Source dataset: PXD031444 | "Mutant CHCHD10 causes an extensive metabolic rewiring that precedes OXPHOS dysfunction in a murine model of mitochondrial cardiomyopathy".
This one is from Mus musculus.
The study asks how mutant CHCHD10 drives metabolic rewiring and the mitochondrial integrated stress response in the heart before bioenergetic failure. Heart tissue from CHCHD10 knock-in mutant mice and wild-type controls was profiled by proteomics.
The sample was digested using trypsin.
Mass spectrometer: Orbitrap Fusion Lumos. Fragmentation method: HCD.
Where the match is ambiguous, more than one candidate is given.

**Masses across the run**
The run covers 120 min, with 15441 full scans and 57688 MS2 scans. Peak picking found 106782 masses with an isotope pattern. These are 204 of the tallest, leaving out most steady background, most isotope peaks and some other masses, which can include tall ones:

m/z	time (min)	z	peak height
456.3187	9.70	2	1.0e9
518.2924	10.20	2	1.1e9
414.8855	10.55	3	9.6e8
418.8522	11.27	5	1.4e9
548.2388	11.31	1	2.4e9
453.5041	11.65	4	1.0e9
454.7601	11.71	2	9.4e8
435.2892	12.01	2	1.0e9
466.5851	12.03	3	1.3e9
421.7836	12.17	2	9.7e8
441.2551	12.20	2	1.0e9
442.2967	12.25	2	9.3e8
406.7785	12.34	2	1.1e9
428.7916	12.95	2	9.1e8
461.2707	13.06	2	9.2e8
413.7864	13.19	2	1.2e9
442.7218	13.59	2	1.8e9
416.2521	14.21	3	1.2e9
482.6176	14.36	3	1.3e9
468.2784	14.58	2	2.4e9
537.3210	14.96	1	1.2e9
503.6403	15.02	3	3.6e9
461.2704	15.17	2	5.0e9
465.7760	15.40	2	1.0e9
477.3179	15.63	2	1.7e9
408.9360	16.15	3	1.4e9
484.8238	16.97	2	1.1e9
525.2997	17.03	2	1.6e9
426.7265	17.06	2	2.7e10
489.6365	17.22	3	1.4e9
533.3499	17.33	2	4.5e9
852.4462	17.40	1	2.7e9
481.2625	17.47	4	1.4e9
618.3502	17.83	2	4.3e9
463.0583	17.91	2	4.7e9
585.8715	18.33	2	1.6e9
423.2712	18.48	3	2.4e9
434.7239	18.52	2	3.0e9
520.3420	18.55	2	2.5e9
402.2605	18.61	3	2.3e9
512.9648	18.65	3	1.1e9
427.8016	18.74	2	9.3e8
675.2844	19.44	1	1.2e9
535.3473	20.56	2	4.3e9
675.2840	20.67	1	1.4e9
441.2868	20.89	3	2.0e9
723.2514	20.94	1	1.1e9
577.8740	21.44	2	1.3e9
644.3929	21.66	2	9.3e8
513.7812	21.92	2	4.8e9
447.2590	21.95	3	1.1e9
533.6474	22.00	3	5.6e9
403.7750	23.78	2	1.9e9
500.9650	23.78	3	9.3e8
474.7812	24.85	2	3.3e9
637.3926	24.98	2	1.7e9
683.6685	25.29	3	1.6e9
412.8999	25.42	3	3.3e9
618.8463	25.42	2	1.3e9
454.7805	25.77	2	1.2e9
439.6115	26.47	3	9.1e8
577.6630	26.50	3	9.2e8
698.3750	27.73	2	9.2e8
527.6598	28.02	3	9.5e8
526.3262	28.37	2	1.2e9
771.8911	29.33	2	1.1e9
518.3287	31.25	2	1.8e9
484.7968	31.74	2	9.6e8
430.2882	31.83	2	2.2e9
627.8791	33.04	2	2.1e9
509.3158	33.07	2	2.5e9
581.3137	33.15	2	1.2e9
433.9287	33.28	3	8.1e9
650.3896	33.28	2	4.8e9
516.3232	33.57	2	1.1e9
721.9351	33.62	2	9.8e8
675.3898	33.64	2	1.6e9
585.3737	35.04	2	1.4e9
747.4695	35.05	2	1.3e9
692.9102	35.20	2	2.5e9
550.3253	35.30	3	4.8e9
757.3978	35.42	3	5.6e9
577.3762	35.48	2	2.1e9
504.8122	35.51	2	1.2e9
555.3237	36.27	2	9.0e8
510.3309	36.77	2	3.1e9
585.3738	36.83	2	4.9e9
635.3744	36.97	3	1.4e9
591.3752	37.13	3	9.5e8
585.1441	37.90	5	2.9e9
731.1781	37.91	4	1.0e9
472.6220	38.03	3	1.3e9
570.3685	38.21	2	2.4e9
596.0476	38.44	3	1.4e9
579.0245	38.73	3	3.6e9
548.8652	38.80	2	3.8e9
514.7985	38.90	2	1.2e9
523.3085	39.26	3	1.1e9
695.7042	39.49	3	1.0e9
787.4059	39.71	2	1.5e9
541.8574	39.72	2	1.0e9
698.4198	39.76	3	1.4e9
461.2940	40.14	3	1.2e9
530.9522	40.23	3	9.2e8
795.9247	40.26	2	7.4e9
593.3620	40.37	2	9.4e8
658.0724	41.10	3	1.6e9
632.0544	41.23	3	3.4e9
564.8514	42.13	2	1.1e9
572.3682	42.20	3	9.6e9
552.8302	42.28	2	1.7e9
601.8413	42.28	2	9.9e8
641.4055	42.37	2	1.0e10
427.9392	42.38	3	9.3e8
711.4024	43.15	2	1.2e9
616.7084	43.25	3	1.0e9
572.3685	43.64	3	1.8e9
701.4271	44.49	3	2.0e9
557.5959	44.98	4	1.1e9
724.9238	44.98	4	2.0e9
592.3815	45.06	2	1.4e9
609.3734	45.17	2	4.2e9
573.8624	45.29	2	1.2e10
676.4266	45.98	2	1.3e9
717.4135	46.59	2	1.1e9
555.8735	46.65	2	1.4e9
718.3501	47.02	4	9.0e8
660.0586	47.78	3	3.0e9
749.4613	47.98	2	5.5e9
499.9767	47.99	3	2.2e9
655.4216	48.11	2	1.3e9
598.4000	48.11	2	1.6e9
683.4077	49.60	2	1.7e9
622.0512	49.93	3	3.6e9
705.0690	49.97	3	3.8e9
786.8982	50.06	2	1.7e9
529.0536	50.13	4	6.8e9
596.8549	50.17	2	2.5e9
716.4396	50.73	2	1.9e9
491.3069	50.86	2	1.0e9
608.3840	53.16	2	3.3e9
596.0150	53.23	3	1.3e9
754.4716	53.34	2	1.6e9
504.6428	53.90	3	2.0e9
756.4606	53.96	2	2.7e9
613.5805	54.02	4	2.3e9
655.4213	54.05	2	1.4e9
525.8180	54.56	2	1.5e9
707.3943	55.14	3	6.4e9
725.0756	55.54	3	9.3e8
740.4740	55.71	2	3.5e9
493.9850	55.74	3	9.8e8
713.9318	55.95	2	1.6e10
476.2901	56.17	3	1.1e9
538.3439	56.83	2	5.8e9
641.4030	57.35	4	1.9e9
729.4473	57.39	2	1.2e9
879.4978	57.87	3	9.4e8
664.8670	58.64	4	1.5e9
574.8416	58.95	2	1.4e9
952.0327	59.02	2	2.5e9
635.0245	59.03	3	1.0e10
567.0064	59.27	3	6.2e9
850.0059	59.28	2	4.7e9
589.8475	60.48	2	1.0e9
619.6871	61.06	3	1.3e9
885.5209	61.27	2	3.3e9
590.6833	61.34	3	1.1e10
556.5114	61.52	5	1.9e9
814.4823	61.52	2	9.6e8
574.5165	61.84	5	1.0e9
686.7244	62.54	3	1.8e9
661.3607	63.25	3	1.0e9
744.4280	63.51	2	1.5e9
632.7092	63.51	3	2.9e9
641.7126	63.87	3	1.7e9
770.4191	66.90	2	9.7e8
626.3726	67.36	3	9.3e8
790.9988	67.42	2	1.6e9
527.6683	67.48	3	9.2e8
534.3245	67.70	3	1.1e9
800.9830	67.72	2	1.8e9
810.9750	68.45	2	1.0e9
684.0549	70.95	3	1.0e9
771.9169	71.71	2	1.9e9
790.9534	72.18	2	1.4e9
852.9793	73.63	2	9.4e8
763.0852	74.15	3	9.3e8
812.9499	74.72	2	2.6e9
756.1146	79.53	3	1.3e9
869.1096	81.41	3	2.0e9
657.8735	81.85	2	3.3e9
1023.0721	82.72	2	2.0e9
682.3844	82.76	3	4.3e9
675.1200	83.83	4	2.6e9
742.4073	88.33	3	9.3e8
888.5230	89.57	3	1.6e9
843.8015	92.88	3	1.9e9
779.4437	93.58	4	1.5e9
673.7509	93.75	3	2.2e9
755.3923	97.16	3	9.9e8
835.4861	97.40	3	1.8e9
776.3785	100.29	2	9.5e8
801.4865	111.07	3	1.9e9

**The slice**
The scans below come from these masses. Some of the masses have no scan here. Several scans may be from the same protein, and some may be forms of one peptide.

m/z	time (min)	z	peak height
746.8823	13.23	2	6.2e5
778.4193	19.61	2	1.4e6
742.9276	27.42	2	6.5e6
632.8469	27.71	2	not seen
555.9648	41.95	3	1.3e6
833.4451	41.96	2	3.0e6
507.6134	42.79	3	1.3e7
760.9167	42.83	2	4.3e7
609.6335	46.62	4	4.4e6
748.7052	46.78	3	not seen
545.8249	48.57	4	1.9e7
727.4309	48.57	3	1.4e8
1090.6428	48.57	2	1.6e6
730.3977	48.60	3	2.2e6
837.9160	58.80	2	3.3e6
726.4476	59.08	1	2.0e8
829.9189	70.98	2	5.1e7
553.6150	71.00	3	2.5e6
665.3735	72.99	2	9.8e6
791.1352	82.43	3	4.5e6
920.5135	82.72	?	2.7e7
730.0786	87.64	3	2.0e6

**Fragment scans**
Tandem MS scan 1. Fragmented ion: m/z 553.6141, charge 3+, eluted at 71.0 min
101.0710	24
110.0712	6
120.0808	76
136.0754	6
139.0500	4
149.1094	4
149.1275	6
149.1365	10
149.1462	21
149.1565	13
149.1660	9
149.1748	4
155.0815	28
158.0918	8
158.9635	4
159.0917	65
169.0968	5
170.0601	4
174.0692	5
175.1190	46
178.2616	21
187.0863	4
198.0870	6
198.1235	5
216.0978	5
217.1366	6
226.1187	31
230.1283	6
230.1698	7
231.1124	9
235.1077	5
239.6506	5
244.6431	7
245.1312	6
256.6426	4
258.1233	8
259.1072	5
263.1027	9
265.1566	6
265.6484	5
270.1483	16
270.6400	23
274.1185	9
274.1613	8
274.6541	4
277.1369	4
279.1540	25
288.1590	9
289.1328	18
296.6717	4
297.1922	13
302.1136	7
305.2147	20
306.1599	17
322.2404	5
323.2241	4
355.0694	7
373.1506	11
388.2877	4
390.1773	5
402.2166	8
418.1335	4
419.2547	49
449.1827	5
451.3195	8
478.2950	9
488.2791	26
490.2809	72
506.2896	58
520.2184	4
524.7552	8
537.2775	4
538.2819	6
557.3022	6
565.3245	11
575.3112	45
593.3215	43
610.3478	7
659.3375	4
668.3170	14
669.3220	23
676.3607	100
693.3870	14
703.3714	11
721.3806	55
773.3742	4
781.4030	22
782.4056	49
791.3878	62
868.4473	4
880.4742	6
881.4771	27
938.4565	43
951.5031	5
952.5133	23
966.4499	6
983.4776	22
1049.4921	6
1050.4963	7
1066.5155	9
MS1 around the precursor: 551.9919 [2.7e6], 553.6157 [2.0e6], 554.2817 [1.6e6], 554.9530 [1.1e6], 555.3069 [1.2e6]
Marked peaks:
175.1190,y1
306.1599,y2
490.2809,y4
676.3607,y5
791.3878,y6
938.4565,y7
1066.5155,y8
419.2547,b1
506.2896,b2
593.3215,b3
721.3806,b4
868.4473,b5
983.4776,b6
158.0918,y1-NH3
289.1328,y2-NH3
402.2166,y3-NH3
659.3375,y5-NH3
773.3742,y6-H2O
1049.4921,y8-NH3
524.7552,y8-H2O^2+
488.2791,b2-H2O
575.3112,b3-H2O
703.3714,b4-H2O
966.4499,b6-NH3
478.2950,a2
565.3245,a3
693.3870,a4
198.0870,SQ-H2O internal
216.0978,SQ internal
217.1366,LM-CO internal
230.1283,WA-CO internal
235.1077,FD-CO internal
245.1312,LM internal
258.1233,WA internal
263.1027,FD internal
274.1185,DW-CO internal
302.1136,DW internal
373.1506,DWA internal
449.1827,FDW internal
520.2184,FDWA internal
101.0710,imm. Q
120.0808,imm. F
159.0917,imm. W
305.2147,whole tag
1050.4963,y8-NH3 iso1
Ranking: {"[+304.2071]-NSSQFDWALMR": "99%"}
From: Leucine-rich PPR motif-containing protein, mitochondrial (Lrpprc, Q6PB66)

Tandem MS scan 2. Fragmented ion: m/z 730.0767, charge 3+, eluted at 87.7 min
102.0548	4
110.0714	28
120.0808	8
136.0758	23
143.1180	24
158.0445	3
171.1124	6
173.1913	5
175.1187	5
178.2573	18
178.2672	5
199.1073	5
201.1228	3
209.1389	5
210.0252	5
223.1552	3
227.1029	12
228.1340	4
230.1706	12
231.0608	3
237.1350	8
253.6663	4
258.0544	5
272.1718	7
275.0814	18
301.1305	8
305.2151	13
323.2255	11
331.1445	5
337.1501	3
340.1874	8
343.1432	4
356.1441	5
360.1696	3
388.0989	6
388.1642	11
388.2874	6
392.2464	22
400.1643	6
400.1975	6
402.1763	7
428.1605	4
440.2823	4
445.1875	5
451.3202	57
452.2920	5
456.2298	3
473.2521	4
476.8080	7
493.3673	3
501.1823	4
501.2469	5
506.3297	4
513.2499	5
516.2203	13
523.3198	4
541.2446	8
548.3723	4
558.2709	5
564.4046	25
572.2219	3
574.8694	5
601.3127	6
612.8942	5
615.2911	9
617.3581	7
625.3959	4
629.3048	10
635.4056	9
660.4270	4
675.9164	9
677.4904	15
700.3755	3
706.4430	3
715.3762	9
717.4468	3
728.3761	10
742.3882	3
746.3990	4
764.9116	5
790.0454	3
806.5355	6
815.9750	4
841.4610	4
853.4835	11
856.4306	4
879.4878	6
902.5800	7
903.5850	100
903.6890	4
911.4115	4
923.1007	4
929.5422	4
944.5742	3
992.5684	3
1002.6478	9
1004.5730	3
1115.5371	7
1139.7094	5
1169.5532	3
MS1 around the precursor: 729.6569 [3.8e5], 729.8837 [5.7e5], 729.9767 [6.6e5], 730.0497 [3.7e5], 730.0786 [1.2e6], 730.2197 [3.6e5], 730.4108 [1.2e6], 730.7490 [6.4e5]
Marked peaks:
451.3202,y1
564.4046,y2
677.4904,y3
806.5355,y4
903.5850,y5
452.2920,y5^2+
1002.6478,y6
1139.7094,y7
815.9750,y11^2+
929.5422,y13^2+
171.1124,b2
331.1445,b3
445.1875,b4
558.2709,b5
428.1605,b4-NH3
541.2446,b5-NH3
1169.5532,b10-NH3
143.1180,a2
199.1073,PE-CO internal
209.1389,HV-CO internal
227.1029,PE internal
228.1340,NL internal
237.1350,HV internal
275.0814,C[+57.0215]N internal
301.1305,YH internal
340.1874,PEL internal
388.1642,IC[+57.0215]N internal
400.1975,YHV internal
402.1763,TYH internal
501.2469,IC[+57.0215]NL internal
516.2203,NTYH internal
102.0548,imm. E
110.0714,imm. H
136.0758,imm. Y
305.2151,whole tag
Ranking: {"GIC[+57.0215]NLLNTYHVPELIK[+304.2071]": "99%"}
From: Leucine-rich PPR motif-containing protein, mitochondrial (Lrpprc, Q6PB66)

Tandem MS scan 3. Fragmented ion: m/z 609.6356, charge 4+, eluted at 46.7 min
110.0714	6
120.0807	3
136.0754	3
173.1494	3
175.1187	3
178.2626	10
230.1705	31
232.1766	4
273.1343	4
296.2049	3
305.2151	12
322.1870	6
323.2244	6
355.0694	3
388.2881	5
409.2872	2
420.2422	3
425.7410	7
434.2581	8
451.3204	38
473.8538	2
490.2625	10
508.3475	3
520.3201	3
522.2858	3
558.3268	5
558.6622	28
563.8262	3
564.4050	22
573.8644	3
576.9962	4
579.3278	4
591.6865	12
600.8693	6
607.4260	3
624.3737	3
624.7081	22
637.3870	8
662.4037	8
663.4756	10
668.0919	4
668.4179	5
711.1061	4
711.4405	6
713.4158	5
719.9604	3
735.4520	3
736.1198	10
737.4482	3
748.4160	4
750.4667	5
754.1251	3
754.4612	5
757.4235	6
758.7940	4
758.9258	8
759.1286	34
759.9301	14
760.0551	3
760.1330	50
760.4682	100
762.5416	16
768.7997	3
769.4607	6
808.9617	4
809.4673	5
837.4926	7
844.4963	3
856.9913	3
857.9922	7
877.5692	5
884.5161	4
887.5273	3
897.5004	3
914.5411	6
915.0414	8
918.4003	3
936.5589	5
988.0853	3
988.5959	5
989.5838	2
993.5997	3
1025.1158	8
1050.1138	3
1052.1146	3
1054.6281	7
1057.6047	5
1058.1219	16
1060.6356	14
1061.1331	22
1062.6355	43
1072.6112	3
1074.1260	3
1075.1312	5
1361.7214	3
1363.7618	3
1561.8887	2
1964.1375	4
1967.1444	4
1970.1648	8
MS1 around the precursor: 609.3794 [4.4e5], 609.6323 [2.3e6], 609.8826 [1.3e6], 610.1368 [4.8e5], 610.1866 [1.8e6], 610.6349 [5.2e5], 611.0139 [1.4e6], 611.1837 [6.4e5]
Marked peaks:
451.3204,y1
564.4050,y2
663.4756,y3
762.5416,y4
877.5692,y5
719.9604,y7^2+
668.0919,y9^3+
434.2581,b1
563.8262,b4^2+
520.3201,b5^3+
837.4926,b6^2+
558.6622,b6^3+
591.6865,b7^3+
936.5589,b8^2+
624.7081,b8^3+
662.4037,b9^3+
305.2151,whole tag
Ranking: {"[+304.2071]-EMK[+304.2071]EK[+304.2071]DVVIK[+304.2071]": "99%"}
From: Leucine-rich PPR motif-containing protein, mitochondrial (Lrpprc, Q6PB66)

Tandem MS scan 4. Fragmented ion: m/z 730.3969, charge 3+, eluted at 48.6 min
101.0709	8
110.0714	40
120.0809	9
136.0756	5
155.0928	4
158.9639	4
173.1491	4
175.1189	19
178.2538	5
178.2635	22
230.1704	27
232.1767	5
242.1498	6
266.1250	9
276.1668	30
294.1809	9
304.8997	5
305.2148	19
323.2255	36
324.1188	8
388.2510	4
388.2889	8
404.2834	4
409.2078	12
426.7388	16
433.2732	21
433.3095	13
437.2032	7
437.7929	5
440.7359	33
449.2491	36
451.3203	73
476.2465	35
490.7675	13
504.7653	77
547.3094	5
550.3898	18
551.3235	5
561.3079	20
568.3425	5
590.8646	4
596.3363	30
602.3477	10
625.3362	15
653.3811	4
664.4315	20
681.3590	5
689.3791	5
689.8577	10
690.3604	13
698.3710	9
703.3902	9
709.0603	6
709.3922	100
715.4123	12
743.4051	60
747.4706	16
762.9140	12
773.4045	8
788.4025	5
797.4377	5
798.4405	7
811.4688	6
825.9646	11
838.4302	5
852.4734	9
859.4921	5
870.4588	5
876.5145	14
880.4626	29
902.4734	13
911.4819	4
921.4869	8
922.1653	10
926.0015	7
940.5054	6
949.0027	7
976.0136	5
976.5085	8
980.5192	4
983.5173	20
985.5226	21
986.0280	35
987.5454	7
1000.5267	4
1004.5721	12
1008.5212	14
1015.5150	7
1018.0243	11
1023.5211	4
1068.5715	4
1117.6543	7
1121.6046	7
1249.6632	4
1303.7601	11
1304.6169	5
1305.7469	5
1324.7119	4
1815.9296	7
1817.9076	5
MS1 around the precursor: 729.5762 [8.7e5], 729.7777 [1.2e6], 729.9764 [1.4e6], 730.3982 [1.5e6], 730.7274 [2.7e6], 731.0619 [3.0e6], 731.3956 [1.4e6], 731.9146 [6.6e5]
Marked peaks:
451.3203,y1
550.3898,y2
664.4315,y3
811.4688,y4
940.5054,y5
1068.5715,y6
433.2732,b1
596.3363,b2
743.4051,b3
880.4626,b4
440.7359,b4^2+
1008.5212,b5
504.7653,b5^2+
1121.6046,b6
561.3079,b6^2+
1249.6632,b7
625.3362,b7^2+
689.8577,b8^2+
433.3095,y1-H2O
747.4706,y4-CH4SO
876.5145,y5-CH4SO
1004.5721,y6-CH4SO
1117.6543,y7-CH4SO
568.3425,a2
715.4123,a3
852.4734,a4
709.0603,p-CH4SO^3+
101.0709,imm. Q
110.0714,imm. H
120.0809,imm. F
136.0756,imm. Y
305.2148,whole tag
690.3604,b8^2+ iso1
Ranking: {"[+304.2071]-QYFHQLQEM[+15.9949]NVK[+304.2071]": "99%"}
From: Leucine-rich PPR motif-containing protein, mitochondrial (Lrpprc, Q6PB66)

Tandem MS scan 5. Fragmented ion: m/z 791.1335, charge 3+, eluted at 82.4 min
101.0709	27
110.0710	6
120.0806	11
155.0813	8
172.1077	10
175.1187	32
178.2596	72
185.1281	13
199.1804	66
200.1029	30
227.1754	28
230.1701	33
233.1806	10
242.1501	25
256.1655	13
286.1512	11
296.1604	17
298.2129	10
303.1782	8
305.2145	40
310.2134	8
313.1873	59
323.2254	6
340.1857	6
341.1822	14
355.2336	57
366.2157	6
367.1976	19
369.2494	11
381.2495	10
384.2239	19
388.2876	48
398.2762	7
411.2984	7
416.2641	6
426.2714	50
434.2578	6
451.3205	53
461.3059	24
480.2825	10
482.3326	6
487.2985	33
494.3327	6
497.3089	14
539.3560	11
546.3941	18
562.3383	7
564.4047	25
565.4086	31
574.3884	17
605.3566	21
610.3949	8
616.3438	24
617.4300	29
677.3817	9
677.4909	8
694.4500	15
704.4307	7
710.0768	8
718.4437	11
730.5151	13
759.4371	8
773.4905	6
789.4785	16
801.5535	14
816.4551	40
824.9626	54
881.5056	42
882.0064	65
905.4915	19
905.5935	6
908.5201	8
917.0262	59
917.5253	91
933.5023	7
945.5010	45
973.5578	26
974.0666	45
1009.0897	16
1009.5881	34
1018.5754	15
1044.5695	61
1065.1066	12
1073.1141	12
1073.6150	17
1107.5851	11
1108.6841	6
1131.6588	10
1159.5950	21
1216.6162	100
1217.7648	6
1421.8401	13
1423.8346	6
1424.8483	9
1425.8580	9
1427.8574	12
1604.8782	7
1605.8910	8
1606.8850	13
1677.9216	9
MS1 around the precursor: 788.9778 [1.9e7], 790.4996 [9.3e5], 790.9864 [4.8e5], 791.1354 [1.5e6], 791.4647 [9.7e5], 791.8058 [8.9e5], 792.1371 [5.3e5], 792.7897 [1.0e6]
Marked peaks:
175.1187,y1
303.1782,y2
416.2641,y3
487.2985,y4
616.3438,y5
816.4551,y7
945.5010,y8
1044.5695,y9
1159.5950,y10
1216.6162,y11
824.9626,y12^2+
881.5056,y13^2+
917.0262,y14^2+
973.5578,y15^2+
1009.0897,y16^2+
1073.1141,y17^2+
227.1754,b2
355.2336,b3
426.2714,b4
539.3560,b5
610.3949,b6
286.1512,y2-NH3
199.1804,a2
398.2762,a4
256.1655,ALA internal
298.2129,LAL internal
313.1873,IQA internal
369.2494,ALAL internal
384.2239,QALA internal
605.3566,K[+304.2071]GD internal
617.4300,ALK[+304.2071] internal
704.4307,K[+304.2071]GDV internal
718.4437,LK[+304.2071]GD internal
730.5151,LALK[+304.2071] internal
101.0709,imm. Q
305.2145,whole tag
882.0064,y13^2+ iso1
917.5253,y14^2+ iso1
974.0666,y15^2+ iso1
1009.5881,y16^2+ iso1
1073.6150,y17^2+ iso1
Ranking: {"LIQALALK[+304.2071]GDVESIEAIQR": "99%"}
From: Leucine-rich PPR motif-containing protein, mitochondrial (Lrpprc, Q6PB66)

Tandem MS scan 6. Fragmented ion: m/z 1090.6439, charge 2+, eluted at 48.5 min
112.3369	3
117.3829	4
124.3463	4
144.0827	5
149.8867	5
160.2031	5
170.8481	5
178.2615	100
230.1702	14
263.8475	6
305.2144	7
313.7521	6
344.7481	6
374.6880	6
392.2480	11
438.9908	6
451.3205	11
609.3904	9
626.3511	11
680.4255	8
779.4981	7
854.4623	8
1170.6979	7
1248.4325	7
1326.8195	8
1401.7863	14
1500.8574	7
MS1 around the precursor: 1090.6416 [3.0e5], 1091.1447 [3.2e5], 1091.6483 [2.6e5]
Marked peaks:
451.3205,y1
609.3904,y3
680.4255,y4
779.4981,y5
1326.8195,y7
392.2480,b1
626.3511,b3
854.4623,b5
1401.7863,b7
1500.8574,b8
305.2144,whole tag
Ranking: {"[+304.2071]-SYALDK[+304.2071]DVASAK[+304.2071]": "99%"}
From: Leucine-rich PPR motif-containing protein, mitochondrial (Lrpprc, Q6PB66)

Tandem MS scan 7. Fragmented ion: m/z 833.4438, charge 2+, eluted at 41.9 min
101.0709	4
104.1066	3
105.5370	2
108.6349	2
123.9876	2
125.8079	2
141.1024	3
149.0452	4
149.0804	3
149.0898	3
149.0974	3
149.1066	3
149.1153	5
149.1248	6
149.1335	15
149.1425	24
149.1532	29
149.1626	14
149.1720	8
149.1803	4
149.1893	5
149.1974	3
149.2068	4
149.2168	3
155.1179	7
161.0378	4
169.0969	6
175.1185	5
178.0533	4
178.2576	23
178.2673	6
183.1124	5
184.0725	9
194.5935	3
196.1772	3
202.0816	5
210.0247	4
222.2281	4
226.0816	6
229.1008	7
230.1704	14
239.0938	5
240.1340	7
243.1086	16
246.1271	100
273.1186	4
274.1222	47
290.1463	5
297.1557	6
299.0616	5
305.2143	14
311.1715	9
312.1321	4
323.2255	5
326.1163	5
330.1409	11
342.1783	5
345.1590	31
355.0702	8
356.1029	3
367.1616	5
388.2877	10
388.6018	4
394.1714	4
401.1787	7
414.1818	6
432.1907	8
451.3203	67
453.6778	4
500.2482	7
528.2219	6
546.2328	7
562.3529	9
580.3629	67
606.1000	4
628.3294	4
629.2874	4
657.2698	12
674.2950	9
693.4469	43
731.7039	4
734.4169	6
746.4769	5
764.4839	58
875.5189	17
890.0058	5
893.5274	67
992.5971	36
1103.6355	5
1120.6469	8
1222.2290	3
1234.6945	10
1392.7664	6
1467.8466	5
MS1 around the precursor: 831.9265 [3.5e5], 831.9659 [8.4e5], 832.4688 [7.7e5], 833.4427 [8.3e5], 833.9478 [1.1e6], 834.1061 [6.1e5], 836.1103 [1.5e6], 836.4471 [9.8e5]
Marked peaks:
451.3203,y1
580.3629,y2
693.4469,y3
764.4839,y4
893.5274,y5
992.5971,y6
1120.6469,y7
1234.6945,y8
1392.7664,y10
274.1222,b2
345.1590,b3
432.1907,b4
546.2328,b5
674.2950,b6
562.3529,y2-H2O
746.4769,y4-H2O
875.5189,y5-H2O
1103.6355,y7-NH3
414.1818,b4-H2O
528.2219,b5-H2O
657.2698,b6-NH3
246.1271,a2
184.0725,SN-H2O internal
202.0816,SN internal
243.1086,NQ internal
273.1186,ASN internal
312.1321,SNQ-H2O internal
330.1409,SNQ internal
342.1783,NQV internal
401.1787,ASNQ internal
101.0709,imm. Q
305.2143,whole tag
Ranking: {"C[+57.0215]IASNQVEALEK[+304.2071]": "99%"}
From: Leucine-rich PPR motif-containing protein, mitochondrial (Lrpprc, Q6PB66)

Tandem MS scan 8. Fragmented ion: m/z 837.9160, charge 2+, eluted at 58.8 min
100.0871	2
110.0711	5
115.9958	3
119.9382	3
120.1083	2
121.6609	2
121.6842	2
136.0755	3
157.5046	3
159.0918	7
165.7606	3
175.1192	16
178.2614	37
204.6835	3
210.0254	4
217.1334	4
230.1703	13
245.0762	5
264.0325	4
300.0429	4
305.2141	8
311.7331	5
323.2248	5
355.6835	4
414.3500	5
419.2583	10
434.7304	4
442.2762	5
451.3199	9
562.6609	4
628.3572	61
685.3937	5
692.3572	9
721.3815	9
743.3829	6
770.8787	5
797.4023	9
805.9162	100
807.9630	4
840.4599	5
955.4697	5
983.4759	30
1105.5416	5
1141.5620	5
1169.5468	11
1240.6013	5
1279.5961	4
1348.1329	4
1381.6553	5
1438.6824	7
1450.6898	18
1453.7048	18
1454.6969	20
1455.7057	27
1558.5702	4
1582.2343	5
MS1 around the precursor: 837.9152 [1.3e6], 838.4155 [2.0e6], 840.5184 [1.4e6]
Relative to scan 1, the neutral mass is about 16.00 Da heavier. Shared peaks include that scan's b1, b4, b6 and y1. Moved by the same mass: that scan's y5 to 692.3572.
Marked peaks:
175.1192,y1
692.3572,y5
419.2583,b1
721.3815,b4
983.4759,b6
1169.5468,b7
1240.6013,b8
442.2762,y4-CH4SO
628.3572,y5-CH4SO
743.3829,y6-CH4SO
1105.5416,y9-CH4SO
1141.5620,a7
805.9162,p-CH4SO^2+
159.0918,imm. W
305.2141,whole tag
Ranking: {"[+304.2071]-NSSQFDWALM[+15.9949]R": "99%"}
From: Leucine-rich PPR motif-containing protein, mitochondrial (Lrpprc, Q6PB66)

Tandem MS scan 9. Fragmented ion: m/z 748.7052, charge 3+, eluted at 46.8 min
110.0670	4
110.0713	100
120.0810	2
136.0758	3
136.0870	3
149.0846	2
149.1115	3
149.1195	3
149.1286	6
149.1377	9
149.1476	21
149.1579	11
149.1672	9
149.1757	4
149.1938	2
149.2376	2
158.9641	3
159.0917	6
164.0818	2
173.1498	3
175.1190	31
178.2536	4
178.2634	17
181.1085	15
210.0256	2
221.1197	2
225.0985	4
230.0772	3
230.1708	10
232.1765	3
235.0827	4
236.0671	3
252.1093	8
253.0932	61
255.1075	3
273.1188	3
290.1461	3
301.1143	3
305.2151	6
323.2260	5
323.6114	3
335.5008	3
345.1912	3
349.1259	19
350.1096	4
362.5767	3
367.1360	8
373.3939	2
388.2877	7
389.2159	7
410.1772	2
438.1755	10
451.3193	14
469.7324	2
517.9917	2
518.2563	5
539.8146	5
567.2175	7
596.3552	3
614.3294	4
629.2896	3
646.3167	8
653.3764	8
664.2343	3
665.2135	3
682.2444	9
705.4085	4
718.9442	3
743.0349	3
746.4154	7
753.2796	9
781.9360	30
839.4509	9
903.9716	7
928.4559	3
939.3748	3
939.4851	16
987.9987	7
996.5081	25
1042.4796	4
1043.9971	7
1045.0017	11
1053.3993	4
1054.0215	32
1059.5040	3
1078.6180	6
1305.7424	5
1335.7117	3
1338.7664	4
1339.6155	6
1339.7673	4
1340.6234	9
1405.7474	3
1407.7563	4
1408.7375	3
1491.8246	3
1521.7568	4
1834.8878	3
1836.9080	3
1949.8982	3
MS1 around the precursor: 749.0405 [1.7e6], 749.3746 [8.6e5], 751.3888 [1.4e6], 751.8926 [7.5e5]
Marked peaks:
175.1190,y1
290.1461,y2
389.2159,y3
518.2563,y4
646.3167,y5
1078.6180,y6
539.8146,y6^2+
596.3552,y7^2+
1305.7424,y8
653.3764,y8^2+
1491.8246,y9
746.4154,y9^2+
781.9360,y10^2+
839.4509,y11^2+
903.9716,y12^2+
939.4851,y13^2+
996.5081,y14^2+
1054.0215,y15^2+
253.0932,b2
367.1360,b3
438.1755,b4
567.2175,b5
682.2444,b6
753.2796,b7
1053.3993,b9
928.4559,b13^2+
273.1188,y2-NH3
629.2896,y5-NH3
987.9987,y14-NH3^2+
235.0827,b2-H2O
349.1259,b3-H2O
350.1096,b3-NH3
664.2343,b6-H2O
665.2135,b6-NH3
225.0985,a2
410.1772,a4
743.0349,p-NH3^3+
230.0772,DN internal
301.1143,DNA internal
110.0713,imm. H
159.0917,imm. W
305.2151,whole tag
Ranking: {"HDNAEDAWNLK[+304.2071]QEVDR": "99%"}
From: Leucine-rich PPR motif-containing protein, mitochondrial (Lrpprc, Q6PB66)

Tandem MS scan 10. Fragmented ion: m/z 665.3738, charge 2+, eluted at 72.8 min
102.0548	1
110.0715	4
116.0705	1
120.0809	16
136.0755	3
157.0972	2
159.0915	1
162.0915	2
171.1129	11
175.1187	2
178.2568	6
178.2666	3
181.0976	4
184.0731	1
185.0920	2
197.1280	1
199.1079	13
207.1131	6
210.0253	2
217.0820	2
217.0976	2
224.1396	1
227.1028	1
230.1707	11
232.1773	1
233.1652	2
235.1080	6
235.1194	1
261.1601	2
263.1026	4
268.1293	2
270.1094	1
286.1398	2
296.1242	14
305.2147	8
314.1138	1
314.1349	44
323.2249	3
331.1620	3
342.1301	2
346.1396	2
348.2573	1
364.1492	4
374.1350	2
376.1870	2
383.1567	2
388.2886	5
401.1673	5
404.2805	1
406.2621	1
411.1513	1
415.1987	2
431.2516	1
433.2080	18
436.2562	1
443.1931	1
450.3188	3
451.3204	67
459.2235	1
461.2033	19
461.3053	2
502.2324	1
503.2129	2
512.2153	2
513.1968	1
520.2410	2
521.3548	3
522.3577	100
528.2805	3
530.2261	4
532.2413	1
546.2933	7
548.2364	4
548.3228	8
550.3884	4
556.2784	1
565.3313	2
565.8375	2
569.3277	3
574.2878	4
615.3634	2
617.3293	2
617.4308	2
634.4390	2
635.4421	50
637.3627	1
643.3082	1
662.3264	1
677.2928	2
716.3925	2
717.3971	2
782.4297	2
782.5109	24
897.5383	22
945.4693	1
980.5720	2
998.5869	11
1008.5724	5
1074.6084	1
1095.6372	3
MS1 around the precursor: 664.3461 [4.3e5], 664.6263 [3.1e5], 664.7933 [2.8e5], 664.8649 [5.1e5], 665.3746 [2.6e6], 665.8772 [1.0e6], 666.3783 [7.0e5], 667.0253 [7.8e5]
Marked peaks:
451.3204,y1
522.3577,y2
635.4421,y3
782.5109,y4
897.5383,y5
998.5869,y6
1095.6372,y7
548.3228,y7^2+
235.1080,b2
433.2080,b4
548.2364,b5
617.4308,y3-H2O
980.5720,y6-H2O
217.0976,b2-H2O
415.1987,b4-H2O
530.2261,b5-H2O
677.2928,b6-H2O
207.1131,a2
520.2410,a5
157.0972,SP-CO internal
171.1129,PT-CO internal
181.0976,PT-H2O internal
185.0920,SP internal
199.1079,PT internal
217.0820,TD internal
233.1652,FL-CO internal
261.1601,FL internal
263.1026,DF internal
268.1293,SPT-H2O internal
286.1398,SPT internal
296.1242,PTD-H2O internal
314.1349,PTD internal
346.1396,TDF-H2O internal
364.1492,TDF internal
376.1870,DFL internal
401.1673,SPTD internal
461.2033,PTDF internal
574.2878,PTDFL internal
120.0809,imm. F
305.2147,whole tag
Ranking: {"FSPTDFLAK[+304.2071]": "99%"}
From: Leucine-rich PPR motif-containing protein, mitochondrial (Lrpprc, Q6PB66)

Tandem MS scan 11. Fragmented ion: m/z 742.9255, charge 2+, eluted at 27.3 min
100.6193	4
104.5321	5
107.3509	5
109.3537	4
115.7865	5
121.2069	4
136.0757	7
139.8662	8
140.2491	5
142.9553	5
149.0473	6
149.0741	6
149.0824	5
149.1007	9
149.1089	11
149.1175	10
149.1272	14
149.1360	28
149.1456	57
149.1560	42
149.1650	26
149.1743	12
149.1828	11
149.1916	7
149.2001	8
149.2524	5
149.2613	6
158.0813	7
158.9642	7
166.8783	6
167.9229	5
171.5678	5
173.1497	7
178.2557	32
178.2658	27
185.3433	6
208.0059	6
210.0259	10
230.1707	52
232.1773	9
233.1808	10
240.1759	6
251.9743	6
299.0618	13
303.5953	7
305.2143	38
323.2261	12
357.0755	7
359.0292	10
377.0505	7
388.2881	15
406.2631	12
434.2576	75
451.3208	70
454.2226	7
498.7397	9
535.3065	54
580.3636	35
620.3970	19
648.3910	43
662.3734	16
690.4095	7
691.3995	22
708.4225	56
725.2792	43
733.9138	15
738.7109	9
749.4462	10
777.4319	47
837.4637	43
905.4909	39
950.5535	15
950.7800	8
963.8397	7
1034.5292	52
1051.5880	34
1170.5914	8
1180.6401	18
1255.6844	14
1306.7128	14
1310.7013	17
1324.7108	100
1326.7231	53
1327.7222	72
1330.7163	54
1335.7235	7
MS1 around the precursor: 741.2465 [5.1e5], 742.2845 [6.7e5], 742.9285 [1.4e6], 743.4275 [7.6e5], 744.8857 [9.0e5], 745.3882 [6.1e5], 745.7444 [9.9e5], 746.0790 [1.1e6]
Marked peaks:
451.3208,y1
580.3636,y2
708.4225,y3
837.4637,y4
950.5535,y5
1051.5880,y6
434.2576,b1
535.3065,b2
648.3910,b3
777.4319,b4
905.4909,b5
1034.5292,b6
690.4095,y3-H2O
691.3995,y3-NH3
406.2631,a1
620.3970,a3
305.2143,whole tag
Ranking: {"[+304.2071]-ETIEQEK[+304.2071]": "99%"}
From: Thymosin beta-4 (Tmsb4x, P20065) (or a close relative)

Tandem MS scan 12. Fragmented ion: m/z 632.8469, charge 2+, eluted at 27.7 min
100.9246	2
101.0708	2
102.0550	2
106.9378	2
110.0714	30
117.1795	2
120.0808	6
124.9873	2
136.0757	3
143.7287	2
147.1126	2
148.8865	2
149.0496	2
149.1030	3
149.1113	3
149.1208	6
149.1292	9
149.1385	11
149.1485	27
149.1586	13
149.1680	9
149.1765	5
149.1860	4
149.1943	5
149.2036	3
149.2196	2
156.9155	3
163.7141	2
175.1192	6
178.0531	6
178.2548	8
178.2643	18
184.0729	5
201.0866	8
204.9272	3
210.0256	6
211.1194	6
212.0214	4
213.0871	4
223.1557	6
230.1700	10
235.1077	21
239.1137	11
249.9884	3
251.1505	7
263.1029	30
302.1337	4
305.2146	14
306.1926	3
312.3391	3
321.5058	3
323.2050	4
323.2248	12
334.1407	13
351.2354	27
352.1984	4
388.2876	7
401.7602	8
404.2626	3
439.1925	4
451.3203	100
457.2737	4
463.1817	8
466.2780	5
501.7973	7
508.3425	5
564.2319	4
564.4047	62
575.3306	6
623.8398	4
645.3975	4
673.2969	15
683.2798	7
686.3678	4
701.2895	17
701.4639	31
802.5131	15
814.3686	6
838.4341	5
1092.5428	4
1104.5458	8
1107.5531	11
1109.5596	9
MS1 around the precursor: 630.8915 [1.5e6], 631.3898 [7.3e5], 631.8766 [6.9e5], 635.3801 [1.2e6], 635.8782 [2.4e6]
Marked peaks:
451.3203,y1
564.4047,y2
701.4639,y3
802.5131,y4
401.7602,y4^2+
466.2780,y5^2+
501.7973,y6^2+
575.3306,y7^2+
263.1029,b2
334.1407,b3
463.1817,b4
564.2319,b5
701.2895,b6
814.3686,b7
457.2737,y5-H2O^2+
683.2798,b6-H2O
235.1077,a2
673.2969,a6
623.8398,p-H2O^2+
201.0866,AE internal
211.1194,TH-CO internal
223.1557,HI-CO internal
239.1137,TH internal
251.1505,HI internal
302.1337,AET internal
352.1984,THI internal
439.1925,AETH internal
102.0550,imm. E
110.0714,imm. H
120.0808,imm. F
305.2146,whole tag
Ranking: {"DFAETHIK[+304.2071]": "99%"}
From: Leucine-rich PPR motif-containing protein, mitochondrial (Lrpprc, Q6PB66)

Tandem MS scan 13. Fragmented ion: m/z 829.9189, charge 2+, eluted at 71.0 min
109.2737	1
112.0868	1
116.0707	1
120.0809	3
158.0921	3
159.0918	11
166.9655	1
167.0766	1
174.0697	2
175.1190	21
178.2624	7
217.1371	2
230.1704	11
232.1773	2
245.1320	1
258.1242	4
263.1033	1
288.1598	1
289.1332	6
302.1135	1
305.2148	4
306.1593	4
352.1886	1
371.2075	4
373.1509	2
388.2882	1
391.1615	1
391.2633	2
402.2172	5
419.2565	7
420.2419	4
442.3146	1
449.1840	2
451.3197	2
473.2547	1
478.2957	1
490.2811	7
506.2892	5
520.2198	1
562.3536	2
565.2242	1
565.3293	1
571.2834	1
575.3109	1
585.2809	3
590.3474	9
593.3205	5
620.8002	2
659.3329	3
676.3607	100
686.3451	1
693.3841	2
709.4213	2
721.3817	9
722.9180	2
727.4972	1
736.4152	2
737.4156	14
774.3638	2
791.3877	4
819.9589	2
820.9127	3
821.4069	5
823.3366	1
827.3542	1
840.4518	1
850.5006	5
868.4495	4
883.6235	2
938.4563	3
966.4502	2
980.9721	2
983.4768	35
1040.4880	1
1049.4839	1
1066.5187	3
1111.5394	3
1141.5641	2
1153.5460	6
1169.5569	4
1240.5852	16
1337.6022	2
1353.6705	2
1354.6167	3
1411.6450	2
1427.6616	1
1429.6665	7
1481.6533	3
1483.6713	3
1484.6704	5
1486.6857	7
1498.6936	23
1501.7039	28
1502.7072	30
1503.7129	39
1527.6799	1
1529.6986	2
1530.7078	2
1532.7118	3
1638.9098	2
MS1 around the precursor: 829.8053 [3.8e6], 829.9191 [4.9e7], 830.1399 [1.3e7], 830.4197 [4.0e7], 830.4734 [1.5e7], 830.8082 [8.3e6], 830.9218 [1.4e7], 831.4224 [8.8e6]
Same neutral mass as scan 1, at another charge and at about the same time. Recurring here: that scan's b6, y1, y2, y4, y5, y6, y7 and y8.
Marked peaks:
175.1190,y1
306.1593,y2
490.2811,y4
676.3607,y5
791.3877,y6
938.4563,y7
1066.5187,y8
1153.5460,y9
419.2565,b1
506.2892,b2
593.3205,b3
721.3817,b4
868.4495,b5
983.4768,b6
1169.5569,b7
1240.5852,b8
1353.6705,b9
158.0921,y1-NH3
289.1332,y2-NH3
402.2172,y3-NH3
473.2547,y4-NH3
659.3329,y5-NH3
774.3638,y6-NH3
1049.4839,y8-NH3
575.3109,b3-H2O
966.4502,b6-NH3
391.2633,a1
478.2957,a2
565.3293,a3
693.3841,a4
840.4518,a5
1141.5641,a7
820.9127,p-H2O^2+
821.4069,p-NH3^2+
217.1371,LM-CO internal
245.1320,LM internal
258.1242,WA internal
263.1033,FD internal
302.1135,DW internal
371.2075,WAL internal
373.1509,DWA internal
391.1615,QFD internal
449.1840,FDW internal
520.2198,FDWA internal
112.0868,imm. R-NH3
120.0809,imm. F
159.0918,imm. W
305.2148,whole tag
Ranking: {"[+304.2071]-NSSQFDWALMR": "99%"}
From: Leucine-rich PPR motif-containing protein, mitochondrial (Lrpprc, Q6PB66)

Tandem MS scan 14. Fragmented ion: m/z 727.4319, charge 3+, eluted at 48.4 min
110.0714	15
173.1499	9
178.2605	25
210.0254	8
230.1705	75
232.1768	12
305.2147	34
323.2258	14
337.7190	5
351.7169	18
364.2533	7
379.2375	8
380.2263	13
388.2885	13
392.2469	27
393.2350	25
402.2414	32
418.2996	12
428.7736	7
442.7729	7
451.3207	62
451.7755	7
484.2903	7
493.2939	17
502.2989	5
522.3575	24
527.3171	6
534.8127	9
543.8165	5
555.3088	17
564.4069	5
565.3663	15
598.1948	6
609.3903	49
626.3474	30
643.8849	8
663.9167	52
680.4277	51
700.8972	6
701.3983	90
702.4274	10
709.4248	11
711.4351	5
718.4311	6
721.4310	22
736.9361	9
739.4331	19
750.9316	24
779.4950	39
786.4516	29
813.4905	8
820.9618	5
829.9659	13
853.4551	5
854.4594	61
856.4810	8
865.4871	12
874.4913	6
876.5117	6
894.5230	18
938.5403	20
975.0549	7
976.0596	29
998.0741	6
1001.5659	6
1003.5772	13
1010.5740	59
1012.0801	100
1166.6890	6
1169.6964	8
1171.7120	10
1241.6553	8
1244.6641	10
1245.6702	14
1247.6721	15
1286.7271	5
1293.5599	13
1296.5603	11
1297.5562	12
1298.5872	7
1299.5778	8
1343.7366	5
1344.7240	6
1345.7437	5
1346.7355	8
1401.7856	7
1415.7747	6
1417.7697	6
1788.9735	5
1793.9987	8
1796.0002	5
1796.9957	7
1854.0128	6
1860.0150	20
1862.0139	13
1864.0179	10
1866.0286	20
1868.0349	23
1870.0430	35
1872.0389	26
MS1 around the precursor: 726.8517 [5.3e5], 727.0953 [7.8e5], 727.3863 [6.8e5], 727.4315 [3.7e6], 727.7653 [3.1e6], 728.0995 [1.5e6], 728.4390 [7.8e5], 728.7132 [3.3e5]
The same neutral mass as scan 6, in a different charge state and at about the same time. Shared peaks include scan 6's b1, b3, b5, b7, y1, y3, y4 and y5.
Marked peaks:
451.3207,y1
522.3575,y2
609.3903,y3
680.4277,y4
779.4950,y5
894.5230,y6
663.9167,y7^2+
721.4310,y8^2+
813.4905,y10^2+
392.2469,b1
555.3088,b2
626.3474,b3
739.4331,b4
854.4594,b5
643.8849,b6^2+
1401.7856,b7
701.3983,b7^2+
750.9316,b8^2+
786.4516,b9^2+
829.9659,b10^2+
865.4871,b11^2+
876.5117,y6-H2O
820.9618,b10-H2O^2+
856.4810,b11-H2O^2+
364.2533,a1
527.3171,a2
711.4351,a4
305.2147,whole tag
Ranking: {"[+304.2071]-SYALDK[+304.2071]DVASAK[+304.2071]": "99%"}
From: Leucine-rich PPR motif-containing protein, mitochondrial (Lrpprc, Q6PB66)

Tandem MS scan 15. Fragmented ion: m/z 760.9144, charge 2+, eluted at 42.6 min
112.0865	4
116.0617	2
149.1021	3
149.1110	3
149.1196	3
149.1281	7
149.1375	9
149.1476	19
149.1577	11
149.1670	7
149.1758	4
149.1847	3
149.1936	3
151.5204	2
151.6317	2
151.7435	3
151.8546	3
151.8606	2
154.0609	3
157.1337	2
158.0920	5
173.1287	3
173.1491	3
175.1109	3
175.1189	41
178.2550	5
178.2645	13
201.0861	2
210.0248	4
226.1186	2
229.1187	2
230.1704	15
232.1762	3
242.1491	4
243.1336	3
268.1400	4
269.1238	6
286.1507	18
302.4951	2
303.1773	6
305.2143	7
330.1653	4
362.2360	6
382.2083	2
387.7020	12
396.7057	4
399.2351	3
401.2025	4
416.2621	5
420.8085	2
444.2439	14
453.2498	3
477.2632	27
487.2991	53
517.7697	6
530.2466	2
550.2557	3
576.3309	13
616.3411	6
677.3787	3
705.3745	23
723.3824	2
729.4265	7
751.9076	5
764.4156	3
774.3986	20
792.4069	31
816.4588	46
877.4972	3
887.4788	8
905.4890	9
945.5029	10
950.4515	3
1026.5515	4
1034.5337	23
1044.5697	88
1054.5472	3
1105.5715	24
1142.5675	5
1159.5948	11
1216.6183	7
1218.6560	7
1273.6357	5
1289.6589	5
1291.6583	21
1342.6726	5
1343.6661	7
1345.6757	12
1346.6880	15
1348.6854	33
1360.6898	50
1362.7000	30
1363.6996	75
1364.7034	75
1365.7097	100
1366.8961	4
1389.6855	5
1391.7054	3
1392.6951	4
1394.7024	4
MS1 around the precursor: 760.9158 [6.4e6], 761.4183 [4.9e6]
Against scan 5, this peptide measures about 850.56 Da lighter. Shared peaks include that scan's y2, y3, y4, y5, y7, y8, y9 and y10.
Marked peaks:
175.1189,y1
303.1773,y2
416.2621,y3
487.2991,y4
616.3411,y5
729.4265,y6
816.4588,y7
945.5029,y8
1044.5697,y9
1159.5948,y10
362.2360,b1
477.2632,b2
576.3309,b3
705.3745,b4
792.4069,b5
905.4890,b6
1034.5337,b7
1105.5715,b8
1218.6560,b9
158.0920,y1-NH3
286.1507,y2-NH3
399.2351,y3-NH3
1026.5515,y9-H2O
1142.5675,y10-NH3
774.3986,b5-H2O
887.4788,b6-H2O
677.3787,a4
764.4156,a5
877.4972,a6
751.9076,p-H2O^2+
201.0861,EA internal
229.1187,VE internal
242.1491,IQ internal
243.1336,IE internal
330.1653,ESI internal
401.2025,SIEA internal
112.0865,imm. R-NH3
305.2143,whole tag
Ranking: {"[+304.2071]-GDVESIEAIQR": "99%"}
From: Leucine-rich PPR motif-containing protein, mitochondrial (Lrpprc, Q6PB66)

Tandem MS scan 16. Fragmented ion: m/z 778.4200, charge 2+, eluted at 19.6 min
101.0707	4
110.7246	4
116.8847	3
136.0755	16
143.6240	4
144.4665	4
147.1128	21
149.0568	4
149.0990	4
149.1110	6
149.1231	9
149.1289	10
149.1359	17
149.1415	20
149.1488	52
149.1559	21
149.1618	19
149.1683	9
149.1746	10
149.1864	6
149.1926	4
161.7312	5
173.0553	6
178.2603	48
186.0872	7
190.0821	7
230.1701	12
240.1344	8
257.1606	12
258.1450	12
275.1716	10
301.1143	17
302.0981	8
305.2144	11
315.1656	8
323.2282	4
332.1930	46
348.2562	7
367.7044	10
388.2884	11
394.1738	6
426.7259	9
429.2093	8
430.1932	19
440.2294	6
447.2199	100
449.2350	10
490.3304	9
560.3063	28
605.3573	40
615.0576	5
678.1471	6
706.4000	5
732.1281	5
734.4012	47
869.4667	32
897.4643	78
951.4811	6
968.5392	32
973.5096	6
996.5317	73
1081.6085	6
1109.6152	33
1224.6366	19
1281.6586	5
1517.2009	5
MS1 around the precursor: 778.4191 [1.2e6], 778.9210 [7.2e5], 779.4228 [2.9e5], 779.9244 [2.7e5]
Marked peaks: -
Ranking: unassigned

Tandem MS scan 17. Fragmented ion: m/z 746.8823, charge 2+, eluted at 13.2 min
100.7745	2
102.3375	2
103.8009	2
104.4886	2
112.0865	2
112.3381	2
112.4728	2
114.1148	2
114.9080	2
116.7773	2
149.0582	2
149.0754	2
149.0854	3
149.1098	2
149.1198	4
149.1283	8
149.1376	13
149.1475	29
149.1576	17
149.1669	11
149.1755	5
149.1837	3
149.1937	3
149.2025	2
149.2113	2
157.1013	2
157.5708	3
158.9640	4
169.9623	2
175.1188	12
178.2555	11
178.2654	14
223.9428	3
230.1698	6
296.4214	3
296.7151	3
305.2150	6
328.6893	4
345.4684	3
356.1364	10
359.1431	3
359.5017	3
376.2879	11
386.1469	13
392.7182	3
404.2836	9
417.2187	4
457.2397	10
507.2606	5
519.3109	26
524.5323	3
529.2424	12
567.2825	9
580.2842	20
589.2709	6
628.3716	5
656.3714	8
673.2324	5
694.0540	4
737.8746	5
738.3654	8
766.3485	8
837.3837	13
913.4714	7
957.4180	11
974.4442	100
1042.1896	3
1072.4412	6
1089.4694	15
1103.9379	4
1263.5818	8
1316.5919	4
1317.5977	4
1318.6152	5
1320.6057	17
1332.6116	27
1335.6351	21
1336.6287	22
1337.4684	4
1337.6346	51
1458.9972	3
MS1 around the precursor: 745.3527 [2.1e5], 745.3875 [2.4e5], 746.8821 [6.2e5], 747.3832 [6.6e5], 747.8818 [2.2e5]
Marked peaks:
175.1188,y1
417.2187,y4
580.2842,y5
766.3485,y7
837.3837,y8
974.4442,y9
1089.4694,y10
404.2836,b1
519.3109,b2
656.3714,b3
392.7182,b5^2+
913.4714,b6
457.2397,b6^2+
567.2825,b8^2+
957.4180,y9-NH3
1072.4412,y10-NH3
376.2879,a1
628.3716,a3
737.8746,p-H2O^2+
738.3654,p-NH3^2+
112.0865,imm. R-NH3
305.2150,whole tag
Ranking: {"[+304.2071]-VDHAGEYGANR": "90%"}
From: NADPH-dependent 3-demethoxyubiquinone 3-hydroxylase, mitochondrial (Coq7, P97478)

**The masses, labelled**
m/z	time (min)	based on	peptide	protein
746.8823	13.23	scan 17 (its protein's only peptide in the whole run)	[+304.2071]-VDHAGEYGANR	Coq7 (rests on one peptide)
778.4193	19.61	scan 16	unlabelled	-
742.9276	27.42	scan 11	[+304.2071]-ETIEQEK[+304.2071]	Tmsb4x (or a close relative)
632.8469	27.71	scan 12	DFAETHIK[+304.2071]	Lrpprc
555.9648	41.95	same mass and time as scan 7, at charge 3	C[+57.0215]IASNQVEALEK[+304.2071]	Lrpprc
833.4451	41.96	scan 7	C[+57.0215]IASNQVEALEK[+304.2071]	Lrpprc
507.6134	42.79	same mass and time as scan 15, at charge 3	[+304.2071]-GDVESIEAIQR	Lrpprc
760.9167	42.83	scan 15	[+304.2071]-GDVESIEAIQR	Lrpprc
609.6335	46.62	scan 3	[+304.2071]-EMK[+304.2071]EK[+304.2071]DVVIK[+304.2071]	Lrpprc
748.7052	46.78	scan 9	HDNAEDAWNLK[+304.2071]QEVDR	Lrpprc
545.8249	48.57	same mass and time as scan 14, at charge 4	[+304.2071]-SYALDK[+304.2071]DVASAK[+304.2071]	Lrpprc
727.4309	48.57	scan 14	[+304.2071]-SYALDK[+304.2071]DVASAK[+304.2071]	Lrpprc
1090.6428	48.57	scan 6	[+304.2071]-SYALDK[+304.2071]DVASAK[+304.2071]	Lrpprc
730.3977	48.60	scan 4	[+304.2071]-QYFHQLQEM[+15.9949]NVK[+304.2071]	Lrpprc
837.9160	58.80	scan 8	[+304.2071]-NSSQFDWALM[+15.9949]R	Lrpprc
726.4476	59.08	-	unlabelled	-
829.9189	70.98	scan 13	[+304.2071]-NSSQFDWALMR	Lrpprc
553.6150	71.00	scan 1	[+304.2071]-NSSQFDWALMR	Lrpprc
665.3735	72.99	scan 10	FSPTDFLAK[+304.2071]	Lrpprc
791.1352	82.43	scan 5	LIQALALK[+304.2071]GDVESIEAIQR	Lrpprc
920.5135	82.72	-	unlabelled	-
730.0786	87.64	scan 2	GIC[+57.0215]NLLNTYHVPELIK[+304.2071]	Lrpprc

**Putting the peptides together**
- Scans 1, 2, 3, 4, 5, 6, 7, 8, 9, 10, 12, 13, 14 and 15: 11 peptides of Leucine-rich PPR motif-containing protein, mitochondrial (Lrpprc, Q6PB66). These scans cover residues 78-88, 178-186, 605-616, 624-639, 723-738, 772-781, 929-940, 1090-1097, 1144-1162 and 1325-1336 of its 1392 residues.